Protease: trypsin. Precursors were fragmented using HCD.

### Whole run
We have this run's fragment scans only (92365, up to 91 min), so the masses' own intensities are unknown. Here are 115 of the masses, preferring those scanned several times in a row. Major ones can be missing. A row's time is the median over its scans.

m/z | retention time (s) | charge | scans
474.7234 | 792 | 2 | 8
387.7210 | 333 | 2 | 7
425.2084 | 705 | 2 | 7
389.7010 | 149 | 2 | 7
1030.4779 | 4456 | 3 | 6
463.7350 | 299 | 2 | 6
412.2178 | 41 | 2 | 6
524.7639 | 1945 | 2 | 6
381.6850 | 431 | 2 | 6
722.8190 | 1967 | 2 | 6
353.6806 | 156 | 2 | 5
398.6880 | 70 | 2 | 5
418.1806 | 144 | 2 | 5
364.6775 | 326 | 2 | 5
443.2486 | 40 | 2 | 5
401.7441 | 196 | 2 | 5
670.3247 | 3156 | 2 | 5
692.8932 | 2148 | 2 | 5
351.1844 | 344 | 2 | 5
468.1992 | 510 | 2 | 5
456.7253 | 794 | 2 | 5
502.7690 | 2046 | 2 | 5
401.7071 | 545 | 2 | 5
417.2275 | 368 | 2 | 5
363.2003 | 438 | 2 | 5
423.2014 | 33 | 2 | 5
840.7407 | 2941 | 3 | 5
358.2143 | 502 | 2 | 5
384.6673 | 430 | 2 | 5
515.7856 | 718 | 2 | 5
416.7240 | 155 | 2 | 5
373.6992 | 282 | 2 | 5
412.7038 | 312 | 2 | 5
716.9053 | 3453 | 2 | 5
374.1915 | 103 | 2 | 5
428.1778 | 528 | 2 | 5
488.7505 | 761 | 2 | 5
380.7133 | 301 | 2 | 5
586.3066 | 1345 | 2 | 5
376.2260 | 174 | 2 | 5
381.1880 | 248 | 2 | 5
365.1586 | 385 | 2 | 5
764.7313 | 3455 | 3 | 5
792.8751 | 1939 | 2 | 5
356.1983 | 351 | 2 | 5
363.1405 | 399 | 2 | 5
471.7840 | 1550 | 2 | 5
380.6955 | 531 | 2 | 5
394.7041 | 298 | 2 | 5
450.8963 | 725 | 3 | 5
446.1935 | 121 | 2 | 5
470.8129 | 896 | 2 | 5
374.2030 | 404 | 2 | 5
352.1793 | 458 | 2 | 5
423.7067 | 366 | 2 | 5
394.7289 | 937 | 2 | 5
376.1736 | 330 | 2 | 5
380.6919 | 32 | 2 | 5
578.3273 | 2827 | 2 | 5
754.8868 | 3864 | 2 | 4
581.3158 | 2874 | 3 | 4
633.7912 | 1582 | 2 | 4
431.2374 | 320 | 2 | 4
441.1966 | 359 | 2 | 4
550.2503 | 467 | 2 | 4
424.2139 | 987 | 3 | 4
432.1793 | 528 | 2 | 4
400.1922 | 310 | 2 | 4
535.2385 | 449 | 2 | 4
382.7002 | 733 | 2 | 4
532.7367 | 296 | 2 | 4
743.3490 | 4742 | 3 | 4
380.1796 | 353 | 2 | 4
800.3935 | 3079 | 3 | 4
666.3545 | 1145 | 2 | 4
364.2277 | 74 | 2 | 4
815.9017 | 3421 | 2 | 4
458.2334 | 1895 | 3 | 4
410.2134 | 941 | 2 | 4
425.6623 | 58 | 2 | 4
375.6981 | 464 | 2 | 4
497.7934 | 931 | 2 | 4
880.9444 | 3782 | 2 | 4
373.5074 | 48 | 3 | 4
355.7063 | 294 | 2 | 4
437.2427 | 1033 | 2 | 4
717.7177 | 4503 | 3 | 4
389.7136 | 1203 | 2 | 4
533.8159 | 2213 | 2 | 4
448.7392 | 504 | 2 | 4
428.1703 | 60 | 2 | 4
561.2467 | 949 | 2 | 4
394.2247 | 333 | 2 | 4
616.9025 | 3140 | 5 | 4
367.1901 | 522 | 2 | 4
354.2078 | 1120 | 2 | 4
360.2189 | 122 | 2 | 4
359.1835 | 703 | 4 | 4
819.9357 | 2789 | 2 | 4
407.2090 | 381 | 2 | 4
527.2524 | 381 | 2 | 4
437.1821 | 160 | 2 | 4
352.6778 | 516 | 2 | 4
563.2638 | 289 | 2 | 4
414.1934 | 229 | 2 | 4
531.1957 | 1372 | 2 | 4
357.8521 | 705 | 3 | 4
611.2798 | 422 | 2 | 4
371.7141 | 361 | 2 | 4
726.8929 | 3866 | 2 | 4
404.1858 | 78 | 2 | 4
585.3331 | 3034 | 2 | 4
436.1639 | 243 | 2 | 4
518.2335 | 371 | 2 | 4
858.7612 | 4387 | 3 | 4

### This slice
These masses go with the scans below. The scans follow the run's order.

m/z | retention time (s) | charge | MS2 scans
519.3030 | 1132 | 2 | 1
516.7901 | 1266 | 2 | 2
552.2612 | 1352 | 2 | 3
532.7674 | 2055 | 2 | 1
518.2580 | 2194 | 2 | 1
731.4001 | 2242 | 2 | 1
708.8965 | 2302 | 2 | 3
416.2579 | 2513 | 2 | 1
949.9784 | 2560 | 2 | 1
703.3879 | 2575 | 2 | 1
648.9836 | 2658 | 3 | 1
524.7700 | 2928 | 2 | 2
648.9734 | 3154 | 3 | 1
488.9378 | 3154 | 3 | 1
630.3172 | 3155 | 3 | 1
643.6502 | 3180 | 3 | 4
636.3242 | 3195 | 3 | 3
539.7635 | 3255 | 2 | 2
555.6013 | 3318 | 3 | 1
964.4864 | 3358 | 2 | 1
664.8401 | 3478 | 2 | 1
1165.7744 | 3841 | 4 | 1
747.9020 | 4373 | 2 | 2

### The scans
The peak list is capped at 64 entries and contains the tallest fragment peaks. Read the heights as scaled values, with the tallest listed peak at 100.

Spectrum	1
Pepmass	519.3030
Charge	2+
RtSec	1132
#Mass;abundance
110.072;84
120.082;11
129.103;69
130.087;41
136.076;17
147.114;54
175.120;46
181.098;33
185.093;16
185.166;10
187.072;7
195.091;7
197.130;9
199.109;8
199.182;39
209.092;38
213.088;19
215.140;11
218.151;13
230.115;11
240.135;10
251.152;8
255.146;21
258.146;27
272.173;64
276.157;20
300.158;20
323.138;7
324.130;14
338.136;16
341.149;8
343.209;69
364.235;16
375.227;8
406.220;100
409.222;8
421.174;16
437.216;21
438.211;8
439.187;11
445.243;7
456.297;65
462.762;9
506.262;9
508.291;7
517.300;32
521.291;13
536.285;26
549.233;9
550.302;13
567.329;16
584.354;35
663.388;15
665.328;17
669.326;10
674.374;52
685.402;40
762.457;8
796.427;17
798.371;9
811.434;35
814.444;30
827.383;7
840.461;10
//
Peak annotations: y1 at 147.11, y2 at 276.16, y3 at 375.23, y6 at 674.37, y7 at 811.43, y7++ at 406.22, y8++ at 462.76, b3 at 364.24, b5 at 550.30, b6 at 663.39, b7 at 762.46, y1-H2O at 129.10, y1-NH3 at 130.09, y2-H2O at 258.15, a2 at 199.18, int GEL at 300.16, int HGE at 324.13, int LHGE at 437.22, H immonium at 110.07
Likeliest peptide: LLHGELVEK - confident

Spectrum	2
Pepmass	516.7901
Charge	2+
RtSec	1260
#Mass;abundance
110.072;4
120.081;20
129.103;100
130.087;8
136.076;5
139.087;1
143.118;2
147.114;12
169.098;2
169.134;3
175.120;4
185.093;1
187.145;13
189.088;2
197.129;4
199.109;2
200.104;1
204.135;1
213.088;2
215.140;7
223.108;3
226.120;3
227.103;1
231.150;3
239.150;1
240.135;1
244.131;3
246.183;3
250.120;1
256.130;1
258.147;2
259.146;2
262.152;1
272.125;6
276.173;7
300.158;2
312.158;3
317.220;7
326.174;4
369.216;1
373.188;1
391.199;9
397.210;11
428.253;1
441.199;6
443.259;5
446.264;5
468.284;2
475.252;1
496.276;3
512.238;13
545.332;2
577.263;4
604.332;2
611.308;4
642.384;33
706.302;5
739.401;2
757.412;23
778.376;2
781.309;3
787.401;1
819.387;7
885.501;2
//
Peak annotations: y1 at 147.11, y2 at 246.18, y3 at 317.22, y4 at 446.26, y5 at 545.33, y6 at 642.38, y7 at 757.41, y8 at 885.50, y8++ at 443.26, b2 at 276.17, b3 at 391.20, b7 at 787.40, y1-H2O at 129.10, y1-NH3 at 130.09, y4-H2O at 428.25, y7-H2O at 739.40, b2-NH3 at 259.15, b3-H2O at 373.19, int VEA at 300.16, int DPV at 312.16, int PVE at 326.17, int PVEA at 397.21, int DPVE at 441.20, int PVEAV at 496.28, F immonium at 120.08
Likeliest peptide: FKDPVEAVK - confident

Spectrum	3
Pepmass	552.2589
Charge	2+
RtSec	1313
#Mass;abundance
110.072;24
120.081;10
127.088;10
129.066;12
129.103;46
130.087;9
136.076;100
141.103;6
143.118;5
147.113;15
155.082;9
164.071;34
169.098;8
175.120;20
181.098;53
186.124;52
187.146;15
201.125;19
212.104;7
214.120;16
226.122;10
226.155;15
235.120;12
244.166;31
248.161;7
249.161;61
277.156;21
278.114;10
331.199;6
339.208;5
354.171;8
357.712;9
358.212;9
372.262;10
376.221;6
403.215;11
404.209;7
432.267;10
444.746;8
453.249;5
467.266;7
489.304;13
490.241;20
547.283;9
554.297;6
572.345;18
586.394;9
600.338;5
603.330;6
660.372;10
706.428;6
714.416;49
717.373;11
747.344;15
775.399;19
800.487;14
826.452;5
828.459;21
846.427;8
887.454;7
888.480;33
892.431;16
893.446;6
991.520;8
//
Peak annotations: y1 at 175.12, y3 at 403.22, y4 at 490.24, y5 at 603.33, y6 at 717.37, b2 at 129.07
Likeliest peptide: AGEENLSPMR - probable

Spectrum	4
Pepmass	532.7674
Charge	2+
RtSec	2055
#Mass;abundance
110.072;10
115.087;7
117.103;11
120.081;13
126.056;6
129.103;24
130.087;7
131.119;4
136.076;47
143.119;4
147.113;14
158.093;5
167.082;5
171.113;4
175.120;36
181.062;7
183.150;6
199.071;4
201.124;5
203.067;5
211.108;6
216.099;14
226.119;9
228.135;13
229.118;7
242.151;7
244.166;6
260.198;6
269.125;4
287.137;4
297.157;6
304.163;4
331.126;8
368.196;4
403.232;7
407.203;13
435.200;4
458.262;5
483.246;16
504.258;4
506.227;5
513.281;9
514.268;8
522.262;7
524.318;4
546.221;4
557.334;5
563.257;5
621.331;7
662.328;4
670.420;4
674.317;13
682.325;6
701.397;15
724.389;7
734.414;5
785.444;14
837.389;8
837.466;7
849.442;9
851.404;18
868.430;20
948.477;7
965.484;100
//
Peak annotations: y1 at 147.11, y2 at 260.20, y4 at 522.26, y5 at 621.33, y6 at 734.41, y7 at 849.44, b2 at 216.10, b3 at 331.13, y1-H2O at 129.10, y1-NH3 at 130.09, y4-CH4SO at 458.26, y5-CH4SO at 557.33, y6-CH4SO at 670.42, y7-CH4SO at 785.44, b2-NH3 at 199.07
Likeliest peptide: SQDLVDM(+15.99)LK - probable

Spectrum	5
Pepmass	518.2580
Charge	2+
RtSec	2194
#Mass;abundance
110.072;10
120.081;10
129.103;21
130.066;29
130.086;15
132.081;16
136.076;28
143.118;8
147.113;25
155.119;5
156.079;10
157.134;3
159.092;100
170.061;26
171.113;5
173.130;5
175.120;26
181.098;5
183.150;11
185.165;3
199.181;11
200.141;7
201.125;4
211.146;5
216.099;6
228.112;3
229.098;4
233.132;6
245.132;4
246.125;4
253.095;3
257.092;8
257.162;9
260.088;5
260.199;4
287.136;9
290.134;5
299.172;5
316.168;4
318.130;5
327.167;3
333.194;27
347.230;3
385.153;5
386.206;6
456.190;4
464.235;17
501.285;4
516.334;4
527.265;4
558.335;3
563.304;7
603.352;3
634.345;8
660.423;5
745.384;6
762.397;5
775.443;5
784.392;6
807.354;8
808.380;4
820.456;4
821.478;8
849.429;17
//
Peak annotations: y1 at 147.11, y2 at 333.19, y3 at 464.24, y4 at 563.30, y5 at 634.35, y6 at 762.40, y7 at 849.43, y1-H2O at 129.10, y1-NH3 at 130.09, y2-NH3 at 316.17, b3-NH3 at 385.15, b4-NH3 at 456.19, a2 at 246.13, int SQA at 287.14, int QAV at 299.17, int SQAV at 386.21, W immonium at 159.09
Likeliest peptide: WSQAVMWK - confident

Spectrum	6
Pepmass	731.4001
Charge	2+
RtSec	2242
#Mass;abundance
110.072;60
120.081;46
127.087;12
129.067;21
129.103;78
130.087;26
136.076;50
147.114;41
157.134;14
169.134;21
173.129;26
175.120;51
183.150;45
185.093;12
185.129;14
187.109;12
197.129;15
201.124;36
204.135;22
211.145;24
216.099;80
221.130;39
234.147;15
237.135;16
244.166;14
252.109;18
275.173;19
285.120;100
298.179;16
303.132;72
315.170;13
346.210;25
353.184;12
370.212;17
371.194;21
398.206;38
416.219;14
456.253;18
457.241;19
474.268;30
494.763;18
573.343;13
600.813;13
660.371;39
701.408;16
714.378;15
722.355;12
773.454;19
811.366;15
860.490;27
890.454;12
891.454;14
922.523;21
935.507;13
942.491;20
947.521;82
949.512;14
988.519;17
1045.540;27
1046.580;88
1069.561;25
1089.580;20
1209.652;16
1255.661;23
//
Peak annotations: y1 at 147.11, y2 at 204.14, y3 at 275.17, y4 at 346.21, y5 at 474.27, y6 at 573.34, y7 at 660.37, y8 at 773.45, y9 at 860.49, y10 at 947.52, y11 at 1046.58, b2 at 216.10, b3 at 303.13, b4 at 416.22, y1-H2O at 129.10, y1-NH3 at 130.09, y2-NH3 at 187.11, y5-NH3 at 457.24, b3-H2O at 285.12, b4-H2O at 398.21, int AG at 129.07, int SI-CO at 173.13, int SI at 201.12, int NSI at 315.17, int VQAA at 370.21
Likeliest peptide: TNSIVSSISVQAAGK - possible; else TNSLVSSISVQAAGK - possible

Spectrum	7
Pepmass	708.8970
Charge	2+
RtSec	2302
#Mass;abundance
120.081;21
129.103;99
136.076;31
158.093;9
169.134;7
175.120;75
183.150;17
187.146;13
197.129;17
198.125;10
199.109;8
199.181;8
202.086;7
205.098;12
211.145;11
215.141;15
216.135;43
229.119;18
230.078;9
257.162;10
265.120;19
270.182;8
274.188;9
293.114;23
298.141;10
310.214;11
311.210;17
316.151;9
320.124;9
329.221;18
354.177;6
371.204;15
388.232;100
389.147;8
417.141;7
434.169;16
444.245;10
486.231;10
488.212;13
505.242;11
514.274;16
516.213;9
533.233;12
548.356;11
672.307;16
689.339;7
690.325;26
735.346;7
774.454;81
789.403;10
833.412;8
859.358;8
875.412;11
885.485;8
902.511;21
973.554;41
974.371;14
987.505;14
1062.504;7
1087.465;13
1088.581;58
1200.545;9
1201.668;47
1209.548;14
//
Peak annotations: y1 at 175.12, y4 at 548.36, y6 at 774.45, y7 at 902.51, y8 at 973.55, y9 at 1088.58, y10 at 1201.67, b2 at 216.14, b3 at 329.22, b4 at 444.25, y1-NH3 at 158.09, y7-NH3 at 885.49, b2-H2O at 198.13, b2-NH3 at 199.11, b3-H2O at 311.21, F immonium at 120.08
Likeliest peptide: SKLDAQPELFIR - confident

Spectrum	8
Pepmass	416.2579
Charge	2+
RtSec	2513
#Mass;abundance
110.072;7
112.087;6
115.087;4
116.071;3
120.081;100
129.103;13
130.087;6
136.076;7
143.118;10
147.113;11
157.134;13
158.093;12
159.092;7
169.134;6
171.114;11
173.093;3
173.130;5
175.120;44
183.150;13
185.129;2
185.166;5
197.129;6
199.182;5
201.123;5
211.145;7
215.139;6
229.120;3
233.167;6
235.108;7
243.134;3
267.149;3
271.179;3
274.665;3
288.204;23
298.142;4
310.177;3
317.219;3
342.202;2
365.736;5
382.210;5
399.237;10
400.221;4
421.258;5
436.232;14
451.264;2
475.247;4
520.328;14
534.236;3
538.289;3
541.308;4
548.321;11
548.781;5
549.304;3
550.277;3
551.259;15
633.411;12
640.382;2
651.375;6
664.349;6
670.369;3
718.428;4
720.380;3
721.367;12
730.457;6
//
Peak annotations: y1 at 175.12, y3 at 451.26, y4 at 548.32, y4++ at 274.67, y6 at 718.43, b2 at 171.11, y1-NH3 at 158.09, a2 at 143.12, R-NH3 immonium at 112.09, Y immonium at 136.08
Likeliest peptide: LGLPLYR - probable

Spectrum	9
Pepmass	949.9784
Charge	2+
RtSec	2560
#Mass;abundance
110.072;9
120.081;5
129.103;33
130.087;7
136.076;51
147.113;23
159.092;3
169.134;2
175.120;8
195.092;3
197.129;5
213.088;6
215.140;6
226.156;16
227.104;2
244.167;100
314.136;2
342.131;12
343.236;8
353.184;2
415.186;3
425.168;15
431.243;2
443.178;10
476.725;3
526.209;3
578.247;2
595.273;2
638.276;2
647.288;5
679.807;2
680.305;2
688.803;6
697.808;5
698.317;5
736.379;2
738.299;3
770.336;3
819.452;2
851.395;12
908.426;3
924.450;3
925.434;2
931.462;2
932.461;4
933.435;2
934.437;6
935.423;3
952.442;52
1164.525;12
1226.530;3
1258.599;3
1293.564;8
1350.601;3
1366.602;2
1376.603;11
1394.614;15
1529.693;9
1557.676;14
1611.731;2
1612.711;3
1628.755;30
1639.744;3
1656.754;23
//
Peak annotations: y1 at 147.11, y11 at 1258.60, y14 at 1529.69, b15 at 1639.74, y1-H2O at 129.10, y1-NH3 at 130.09, F immonium at 120.08, Y immonium at 136.08
Likeliest peptide: KIQDGVFDVSNESYGIK - probable

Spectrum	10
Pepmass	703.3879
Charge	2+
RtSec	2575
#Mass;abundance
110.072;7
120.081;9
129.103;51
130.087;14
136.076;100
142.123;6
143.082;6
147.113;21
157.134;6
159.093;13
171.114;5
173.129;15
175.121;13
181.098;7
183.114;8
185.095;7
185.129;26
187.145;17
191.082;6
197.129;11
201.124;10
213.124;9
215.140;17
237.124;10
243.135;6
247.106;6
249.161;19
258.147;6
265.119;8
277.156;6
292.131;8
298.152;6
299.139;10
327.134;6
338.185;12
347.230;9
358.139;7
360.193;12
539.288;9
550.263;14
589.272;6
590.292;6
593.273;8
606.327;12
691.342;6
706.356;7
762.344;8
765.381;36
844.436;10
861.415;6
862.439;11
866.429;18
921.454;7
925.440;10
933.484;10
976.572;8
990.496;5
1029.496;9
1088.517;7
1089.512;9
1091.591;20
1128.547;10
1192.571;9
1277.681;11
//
Peak annotations: y1 at 147.11, y3 at 347.23, y10 at 976.57, y11 at 1091.59, y12 at 1277.68, y1-H2O at 129.10, y1-NH3 at 130.09, W immonium at 159.09
Likeliest peptide: KWDTSGLTGISLK - probable
Probably mixed in: LTYYTPEYQTK (2+), giving b2 at 215.14, y4 at 539.29, y6 at 765.38, y7 at 866.43, y8 at 1029.50

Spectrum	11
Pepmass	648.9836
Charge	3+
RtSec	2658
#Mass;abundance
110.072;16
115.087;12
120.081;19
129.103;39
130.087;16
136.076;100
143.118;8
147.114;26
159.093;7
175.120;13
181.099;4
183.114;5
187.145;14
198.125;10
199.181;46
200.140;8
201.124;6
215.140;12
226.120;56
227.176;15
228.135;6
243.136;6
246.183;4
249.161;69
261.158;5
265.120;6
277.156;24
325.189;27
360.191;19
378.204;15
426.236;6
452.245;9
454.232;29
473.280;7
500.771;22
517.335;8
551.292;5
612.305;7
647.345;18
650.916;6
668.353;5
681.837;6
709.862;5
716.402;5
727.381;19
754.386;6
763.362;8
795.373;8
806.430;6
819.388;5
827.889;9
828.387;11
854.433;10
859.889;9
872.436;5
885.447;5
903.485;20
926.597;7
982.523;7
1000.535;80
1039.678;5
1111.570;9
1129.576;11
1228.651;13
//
Peak annotations: nothing assigned
Likeliest peptide: unknown

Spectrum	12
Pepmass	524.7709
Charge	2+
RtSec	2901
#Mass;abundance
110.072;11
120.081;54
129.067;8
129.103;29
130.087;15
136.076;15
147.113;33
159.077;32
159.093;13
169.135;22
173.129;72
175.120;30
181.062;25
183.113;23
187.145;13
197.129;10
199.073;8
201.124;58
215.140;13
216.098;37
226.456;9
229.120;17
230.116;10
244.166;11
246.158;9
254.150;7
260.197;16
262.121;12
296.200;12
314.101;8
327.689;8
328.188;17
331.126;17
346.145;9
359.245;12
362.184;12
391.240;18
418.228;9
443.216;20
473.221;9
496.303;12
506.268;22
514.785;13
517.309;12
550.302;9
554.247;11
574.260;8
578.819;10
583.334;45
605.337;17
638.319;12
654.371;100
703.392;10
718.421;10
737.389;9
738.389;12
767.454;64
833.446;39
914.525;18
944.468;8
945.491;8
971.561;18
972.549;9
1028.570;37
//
Against scan 4, this peptide measures about 15.99 Da lighter. Recurring here: scan 4's b2, b3, y1 and y2. Moved by the same mass: that scan's y4 to 506.27, y5 to 605.34, y6 to 718.42, y7 to 833.45.
Peak annotations: y1 at 147.11, y2 at 260.20, y3 at 391.24, y4 at 506.27, y5 at 605.34, y6 at 718.42, y7 at 833.45, b2 at 216.10, b3 at 331.13, y1-H2O at 129.10, y1-NH3 at 130.09, y8-NH3 at 944.47, b2-NH3 at 199.07, b3-NH3 at 314.10
Likeliest peptide: SQDLVDMLK - confident
Probably mixed in: ISITGAGGFIASHIAR (3+), giving y1 at 175.12, b2 at 201.12, y2 at 246.16, y4 at 496.30, y5 at 583.33, y6 at 654.37, y7 at 767.45, y8 at 914.53, y10 at 1028.57

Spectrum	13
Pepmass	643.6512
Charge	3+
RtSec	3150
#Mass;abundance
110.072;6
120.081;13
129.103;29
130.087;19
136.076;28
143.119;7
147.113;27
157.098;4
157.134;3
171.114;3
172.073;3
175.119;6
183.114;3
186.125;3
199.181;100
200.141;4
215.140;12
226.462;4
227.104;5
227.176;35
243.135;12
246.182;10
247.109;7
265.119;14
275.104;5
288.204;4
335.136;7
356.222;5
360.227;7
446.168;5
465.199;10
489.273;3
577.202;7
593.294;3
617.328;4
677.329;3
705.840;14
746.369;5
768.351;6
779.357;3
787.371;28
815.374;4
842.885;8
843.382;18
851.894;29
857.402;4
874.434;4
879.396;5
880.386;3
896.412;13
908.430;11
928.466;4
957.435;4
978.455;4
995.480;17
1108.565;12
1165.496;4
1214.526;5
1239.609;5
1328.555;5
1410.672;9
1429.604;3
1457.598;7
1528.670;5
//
Peak annotations: y1 at 147.11, y2 at 246.18, y3 at 360.23, y4 at 489.27, y5 at 617.33, y6 at 768.35, y7 at 896.41, y8 at 995.48, y9 at 1108.57, y10 at 1239.61, y11++ at 677.33, y12 at 1410.67, y12++ at 705.84, y13++ at 787.37, y14++ at 851.89, y15++ at 908.43, b2 at 227.18, b3 at 356.22, y1-H2O at 129.10, y1-NH3 at 130.09, y8-NH3 at 978.46, y14-H2O++ at 842.89, y14-NH3++ at 843.38, a2 at 199.18, int GN at 172.07, int LE-CO at 215.14, int LE at 243.14, int YGN at 335.14, Y immonium at 136.08
Likeliest peptide: LLEYGNMLVQEQENVK, carrying a sodium ion in place of a proton (+21.982 Da) at an undetermined site - probable

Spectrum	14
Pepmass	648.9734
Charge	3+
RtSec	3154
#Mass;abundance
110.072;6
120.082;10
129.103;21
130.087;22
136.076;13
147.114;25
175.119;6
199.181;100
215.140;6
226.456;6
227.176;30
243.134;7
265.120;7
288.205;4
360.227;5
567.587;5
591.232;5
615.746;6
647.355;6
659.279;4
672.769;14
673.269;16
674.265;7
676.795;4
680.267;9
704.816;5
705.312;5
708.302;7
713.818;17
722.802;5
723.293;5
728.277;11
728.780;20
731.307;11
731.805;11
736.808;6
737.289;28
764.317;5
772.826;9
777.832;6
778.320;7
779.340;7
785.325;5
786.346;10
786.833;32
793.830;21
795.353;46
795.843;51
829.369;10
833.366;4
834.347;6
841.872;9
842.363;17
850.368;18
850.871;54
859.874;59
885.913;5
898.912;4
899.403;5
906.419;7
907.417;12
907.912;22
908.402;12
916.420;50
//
Peak annotations: nothing assigned
Likeliest peptide: no peptide assigned

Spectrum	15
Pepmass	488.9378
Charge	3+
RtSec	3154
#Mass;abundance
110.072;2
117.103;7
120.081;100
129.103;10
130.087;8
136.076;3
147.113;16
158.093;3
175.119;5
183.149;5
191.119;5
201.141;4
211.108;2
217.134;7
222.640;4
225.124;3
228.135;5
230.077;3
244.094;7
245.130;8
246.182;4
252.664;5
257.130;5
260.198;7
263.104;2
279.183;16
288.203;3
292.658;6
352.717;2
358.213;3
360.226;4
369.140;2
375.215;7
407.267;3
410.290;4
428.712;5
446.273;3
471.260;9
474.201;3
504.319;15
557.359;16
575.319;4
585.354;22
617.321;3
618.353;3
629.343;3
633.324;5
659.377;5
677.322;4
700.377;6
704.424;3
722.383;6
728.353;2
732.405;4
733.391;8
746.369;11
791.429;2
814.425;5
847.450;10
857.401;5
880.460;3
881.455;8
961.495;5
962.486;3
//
Peak annotations: y1 at 147.11, y2 at 260.20, y3 at 407.27, y4 at 504.32, y4++ at 252.66, y6 at 733.39, y7 at 880.46, y11++ at 659.38, b3 at 375.22, b5 at 585.35, b7 at 847.45, b8 at 961.50, y1-H2O at 129.10, y1-NH3 at 130.09, a2 at 191.12, a5 at 557.36, int PF-CO at 217.13, int DN at 230.08, int PF at 245.13, int FD at 263.10, int PIF at 358.21, int FDNP at 474.20, F immonium at 120.08
Likeliest peptide: FARPIFDNPFLK - confident

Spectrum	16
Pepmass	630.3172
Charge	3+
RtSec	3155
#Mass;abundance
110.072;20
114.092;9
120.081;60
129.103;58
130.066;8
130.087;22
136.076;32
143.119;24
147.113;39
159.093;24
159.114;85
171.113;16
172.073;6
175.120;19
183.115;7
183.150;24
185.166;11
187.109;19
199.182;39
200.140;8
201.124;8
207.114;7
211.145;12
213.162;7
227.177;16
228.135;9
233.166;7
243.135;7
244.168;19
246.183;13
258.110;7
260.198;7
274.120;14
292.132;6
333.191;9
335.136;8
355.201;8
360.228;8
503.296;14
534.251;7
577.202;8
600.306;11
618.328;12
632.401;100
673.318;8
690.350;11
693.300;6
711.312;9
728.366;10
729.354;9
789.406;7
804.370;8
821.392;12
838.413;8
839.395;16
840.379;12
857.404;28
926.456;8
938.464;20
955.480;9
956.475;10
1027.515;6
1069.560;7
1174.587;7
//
Peak annotations: y1 at 147.11, y2 at 246.18, y3 at 360.23, y6 at 728.37, y8 at 955.48, y10++ at 600.31, b2 at 227.18, b6 at 690.35, b7 at 821.39, y1-H2O at 129.10, y1-NH3 at 130.09, y7-H2O at 838.41, y7-NH3 at 839.40, y8-NH3 at 938.46, b6-NH3 at 673.32, b7-NH3 at 804.37, a2 at 199.18, int YGN at 335.14, Y immonium at 136.08
Likeliest peptide: LLEYGNMLVQE(-18.01)QENVK - possible; else LLEYGNMLVQEQE(-18.01)NVK - possible

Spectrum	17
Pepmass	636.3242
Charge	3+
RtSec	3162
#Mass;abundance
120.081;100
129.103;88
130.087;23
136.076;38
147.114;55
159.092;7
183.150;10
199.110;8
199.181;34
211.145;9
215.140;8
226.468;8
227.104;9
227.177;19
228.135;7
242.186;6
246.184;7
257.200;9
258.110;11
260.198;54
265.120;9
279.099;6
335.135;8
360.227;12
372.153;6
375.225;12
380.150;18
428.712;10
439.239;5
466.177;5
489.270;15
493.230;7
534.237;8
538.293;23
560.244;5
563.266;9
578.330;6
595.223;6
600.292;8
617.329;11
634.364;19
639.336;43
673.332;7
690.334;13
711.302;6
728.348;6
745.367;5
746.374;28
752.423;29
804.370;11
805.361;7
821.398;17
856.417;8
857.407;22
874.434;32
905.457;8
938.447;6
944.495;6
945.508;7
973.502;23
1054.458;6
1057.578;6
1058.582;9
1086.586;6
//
Relative to scan 13, this peptide measures about 21.98 Da lighter. The peaks in common include that scan's b2, y1, y2, y3, y4 and y5. Shifted by that mass: that scan's y6 to 746.37, y7 to 874.43, y8 to 973.50, y9 to 1086.59.
Peak annotations: y1 at 147.11, y2 at 246.18, y3 at 360.23, y4 at 489.27, y5 at 617.33, y6 at 746.37, y7 at 874.43, y8 at 973.50, y9 at 1086.59, b2 at 227.18, b7 at 821.40, y1-H2O at 129.10, y1-NH3 at 130.09, y7-H2O at 856.42, y7-NH3 at 857.41, y7-H2O++ at 428.71, b7-NH3 at 804.37, a2 at 199.18, int YGN at 335.14, int QEN at 372.15, int YGNM at 466.18, Y immonium at 136.08
Likeliest peptide: LLEYGNMLVQEQENVK - confident

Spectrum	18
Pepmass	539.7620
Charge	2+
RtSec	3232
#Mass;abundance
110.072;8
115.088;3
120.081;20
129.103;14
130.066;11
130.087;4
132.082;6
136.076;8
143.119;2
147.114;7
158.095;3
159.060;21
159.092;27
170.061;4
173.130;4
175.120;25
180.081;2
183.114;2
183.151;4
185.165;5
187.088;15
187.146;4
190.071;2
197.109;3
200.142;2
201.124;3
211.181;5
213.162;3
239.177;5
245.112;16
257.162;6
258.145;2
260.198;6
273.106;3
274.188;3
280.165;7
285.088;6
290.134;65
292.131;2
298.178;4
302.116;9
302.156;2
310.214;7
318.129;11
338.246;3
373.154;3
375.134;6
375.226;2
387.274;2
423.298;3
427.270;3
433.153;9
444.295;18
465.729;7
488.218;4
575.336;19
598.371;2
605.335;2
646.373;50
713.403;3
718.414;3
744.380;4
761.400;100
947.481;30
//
Peak annotations: y1 at 175.12, y2 at 274.19, y3 at 387.27, y4 at 444.30, y5 at 575.34, y6 at 646.37, y7 at 761.40, y8 at 947.48, b2 at 318.13, b3 at 433.15, y1-NH3 at 158.10, y2-NH3 at 257.16, y4-NH3 at 427.27, y7-NH3 at 744.38, y8-NH3++ at 465.73, a2 at 290.13, int LV-CO at 185.17, int LV at 213.16, int WD at 302.12, int MGL at 302.16, int WDA at 373.15, int DAMG at 375.13, W immonium at 159.09
Likeliest peptide: MWDAMGLVR - confident

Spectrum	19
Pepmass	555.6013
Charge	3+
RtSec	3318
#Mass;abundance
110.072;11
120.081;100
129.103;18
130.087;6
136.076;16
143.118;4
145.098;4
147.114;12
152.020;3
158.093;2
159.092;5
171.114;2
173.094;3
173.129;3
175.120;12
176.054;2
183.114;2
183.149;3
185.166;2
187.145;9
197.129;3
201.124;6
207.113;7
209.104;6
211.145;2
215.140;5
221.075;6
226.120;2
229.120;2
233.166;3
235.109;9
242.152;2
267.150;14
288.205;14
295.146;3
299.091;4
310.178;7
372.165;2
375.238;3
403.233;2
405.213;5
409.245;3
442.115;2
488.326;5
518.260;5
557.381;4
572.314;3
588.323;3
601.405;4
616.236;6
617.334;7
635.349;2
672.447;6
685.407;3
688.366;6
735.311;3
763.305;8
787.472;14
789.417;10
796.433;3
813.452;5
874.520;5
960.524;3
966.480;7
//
Peak annotations: y1 at 175.12, y2 at 288.21, y3 at 403.23, y4 at 518.26, y5 at 617.33, y6 at 688.37, y7 at 789.42, b2 at 209.10, b3 at 372.17, b5 at 616.24, b6 at 763.31, y1-NH3 at 158.09, a6 at 735.31, int AV-CO at 143.12, int TA-CO at 145.10, int AV at 171.11, int TA at 173.09, int IT-CO at 187.15, int IT-H2O at 197.13, int DL-CO at 201.12, int IT at 215.14, int DL at 229.12, H immonium at 110.07, F immonium at 120.08, Y immonium at 136.08
Likeliest peptide: AHYEDFITAVDDLR - confident

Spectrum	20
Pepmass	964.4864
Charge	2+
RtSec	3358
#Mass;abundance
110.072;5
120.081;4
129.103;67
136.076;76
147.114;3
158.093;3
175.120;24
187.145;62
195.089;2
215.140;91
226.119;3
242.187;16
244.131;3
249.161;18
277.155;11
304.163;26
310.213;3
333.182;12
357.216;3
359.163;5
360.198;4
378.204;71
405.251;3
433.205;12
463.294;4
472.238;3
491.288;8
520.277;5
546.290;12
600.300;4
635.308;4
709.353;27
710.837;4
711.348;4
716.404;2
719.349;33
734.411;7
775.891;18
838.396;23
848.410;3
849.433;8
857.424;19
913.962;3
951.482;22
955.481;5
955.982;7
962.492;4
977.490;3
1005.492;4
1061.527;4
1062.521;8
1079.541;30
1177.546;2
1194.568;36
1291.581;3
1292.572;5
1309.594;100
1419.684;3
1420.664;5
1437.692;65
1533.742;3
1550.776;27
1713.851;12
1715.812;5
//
Peak annotations: y1 at 175.12, y2 at 304.16, y3 at 433.21, y4 at 546.29, y5 at 709.35, y6 at 838.40, y7 at 951.48, y8 at 1079.54, y9 at 1194.57, y10 at 1309.59, y11 at 1437.69, y11++ at 719.35, y12 at 1550.78, y12++ at 775.89, y13 at 1713.85, y13++ at 857.42, y14++ at 913.96, b2 at 215.14, b3 at 378.20, b4 at 491.29, b6 at 734.41, b7 at 849.43, b8 at 977.49, y1-NH3 at 158.09, y8-H2O at 1061.53, y8-NH3 at 1062.52, y9-NH3 at 1177.55, y10-H2O at 1291.58, y10-NH3 at 1292.57, y11-H2O at 1419.68, y11-NH3 at 1420.66, y11-NH3++ at 710.84, y12-NH3 at 1533.74, y13-H2O++ at 848.41, b6-H2O at 716.40, a2 at 187.15, a4 at 463.29, parent-H2O++ at 955.48, parent-NH3++ at 955.98, int LK at 242.19, int KD at 244.13, int LY-CO at 249.16, int LY at 277.16, int LKD at 357.22, int YLK at 405.25, int LKDD at 472.24, int YLKD at 520.28, Y immonium at 136.08
Likeliest peptide: TLYLKDDQLEYLEER - confident

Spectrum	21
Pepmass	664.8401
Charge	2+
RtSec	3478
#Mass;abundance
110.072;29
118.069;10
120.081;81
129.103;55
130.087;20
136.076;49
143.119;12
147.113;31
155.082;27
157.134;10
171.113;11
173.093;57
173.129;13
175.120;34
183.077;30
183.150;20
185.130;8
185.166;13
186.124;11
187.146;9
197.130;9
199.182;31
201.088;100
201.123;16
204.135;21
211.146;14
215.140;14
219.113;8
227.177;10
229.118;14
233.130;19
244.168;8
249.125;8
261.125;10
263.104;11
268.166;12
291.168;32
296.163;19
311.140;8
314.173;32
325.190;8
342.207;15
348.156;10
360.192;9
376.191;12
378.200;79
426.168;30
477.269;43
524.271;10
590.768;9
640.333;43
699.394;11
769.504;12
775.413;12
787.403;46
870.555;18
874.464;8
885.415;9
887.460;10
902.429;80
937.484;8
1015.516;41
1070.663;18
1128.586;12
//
Peak annotations: y1 at 147.11, y2 at 204.14, y3 at 291.17, y4 at 378.20, y5 at 477.27, y6 at 640.33, y7 at 787.40, y8 at 902.43, y9 at 1015.52, b2 at 201.09, b3 at 314.17, y1-H2O at 129.10, y1-NH3 at 130.09, y2-H2O at 186.12, y4-H2O at 360.19, b2-H2O at 183.08, b3-H2O at 296.16, b5-H2O at 524.27, a2 at 173.09, int AL-CO at 157.13, int AL at 185.13, int LL-CO at 199.18, int LD-CO at 201.12, int LL at 227.18, int LD at 229.12, int DF at 263.10, int FY at 311.14, int LDF at 376.19, int DFY at 426.17, F immonium at 120.08, Y immonium at 136.08
Likeliest peptide: EALLDFYVSSGK - confident

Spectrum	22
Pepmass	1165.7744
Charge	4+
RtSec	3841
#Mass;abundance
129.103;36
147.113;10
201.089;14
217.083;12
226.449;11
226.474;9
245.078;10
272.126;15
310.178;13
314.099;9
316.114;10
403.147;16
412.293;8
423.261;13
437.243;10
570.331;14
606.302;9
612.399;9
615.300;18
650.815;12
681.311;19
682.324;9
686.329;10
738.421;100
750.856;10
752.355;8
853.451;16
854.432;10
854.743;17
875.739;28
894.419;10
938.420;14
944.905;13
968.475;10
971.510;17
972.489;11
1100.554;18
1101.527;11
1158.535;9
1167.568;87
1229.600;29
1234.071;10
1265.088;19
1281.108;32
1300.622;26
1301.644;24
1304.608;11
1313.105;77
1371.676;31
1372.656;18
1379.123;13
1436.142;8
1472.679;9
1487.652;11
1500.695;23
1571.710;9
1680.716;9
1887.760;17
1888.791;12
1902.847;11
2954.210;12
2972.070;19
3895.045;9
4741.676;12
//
Peak annotations: nothing assigned
Likeliest peptide: not identified

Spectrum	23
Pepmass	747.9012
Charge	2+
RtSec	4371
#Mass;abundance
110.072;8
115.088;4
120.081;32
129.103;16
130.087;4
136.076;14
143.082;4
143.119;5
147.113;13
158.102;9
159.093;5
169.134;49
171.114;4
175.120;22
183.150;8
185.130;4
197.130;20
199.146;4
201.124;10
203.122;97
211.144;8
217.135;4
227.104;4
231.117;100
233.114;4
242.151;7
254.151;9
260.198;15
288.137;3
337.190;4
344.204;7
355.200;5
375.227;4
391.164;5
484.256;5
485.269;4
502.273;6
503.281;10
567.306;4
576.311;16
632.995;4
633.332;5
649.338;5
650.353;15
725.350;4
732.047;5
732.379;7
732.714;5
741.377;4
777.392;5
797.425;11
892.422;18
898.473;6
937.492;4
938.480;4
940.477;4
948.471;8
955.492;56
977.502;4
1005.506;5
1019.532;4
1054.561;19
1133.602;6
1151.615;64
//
Peak annotations: y1 at 147.11, y2 at 260.20, y3 at 375.23, y4 at 503.28, y5 at 650.35, y6 at 797.43, y7 at 898.47, y8 at 955.49, y9 at 1054.56, y10 at 1151.62, y10++ at 576.31, b2 at 231.12, b3 at 344.20, y1-H2O at 129.10, y1-NH3 at 130.09, y4-H2O at 485.27, y5-NH3 at 633.33, y10-H2O at 1133.60, y10-H2O++ at 567.31, a2 at 203.12, int PV-CO at 169.13, int IP-CO at 183.15, int PV at 197.13, int IP at 211.14, int PVG at 254.15, int PVGT at 355.20, int FQD at 391.16, int PVGTFF at 649.34, F immonium at 120.08
Likeliest peptide: MVIPVGTFFQDLK - confident

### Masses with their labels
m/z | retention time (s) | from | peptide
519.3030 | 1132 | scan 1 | LLHGELVEK
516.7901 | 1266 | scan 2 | FKDPVEAVK
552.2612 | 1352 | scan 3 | AGEENLSPMR
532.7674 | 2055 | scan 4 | SQDLVDM(+15.99)LK
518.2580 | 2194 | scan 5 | WSQAVMWK
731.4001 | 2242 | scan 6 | TNSIVSSISVQAAGK (I or L uncertain)
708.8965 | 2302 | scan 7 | SKLDAQPELFIR
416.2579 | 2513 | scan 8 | LGLPLYR
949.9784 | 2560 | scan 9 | KIQDGVFDVSNESYGIK
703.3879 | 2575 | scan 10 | KWDTSGLTGISLK
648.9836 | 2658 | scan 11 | unknown
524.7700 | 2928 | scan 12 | SQDLVDMLK
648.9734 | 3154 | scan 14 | unknown
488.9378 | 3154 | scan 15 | FARPIFDNPFLK
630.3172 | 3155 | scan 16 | LLEYGNMLVQE(-18.01)QENVK (site uncertain)
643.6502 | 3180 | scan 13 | LLEYGNMLVQEQENVK and a sodium ion in place of a proton (+21.982 Da), position not fixed by the fragments
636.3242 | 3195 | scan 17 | LLEYGNMLVQEQENVK
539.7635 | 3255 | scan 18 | MWDAMGLVR
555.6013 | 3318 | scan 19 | AHYEDFITAVDDLR
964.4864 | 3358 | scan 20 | TLYLKDDQLEYLEER
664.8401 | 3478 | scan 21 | EALLDFYVSSGK
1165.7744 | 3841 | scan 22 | unknown
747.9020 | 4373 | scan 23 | MVIPVGTFFQDLK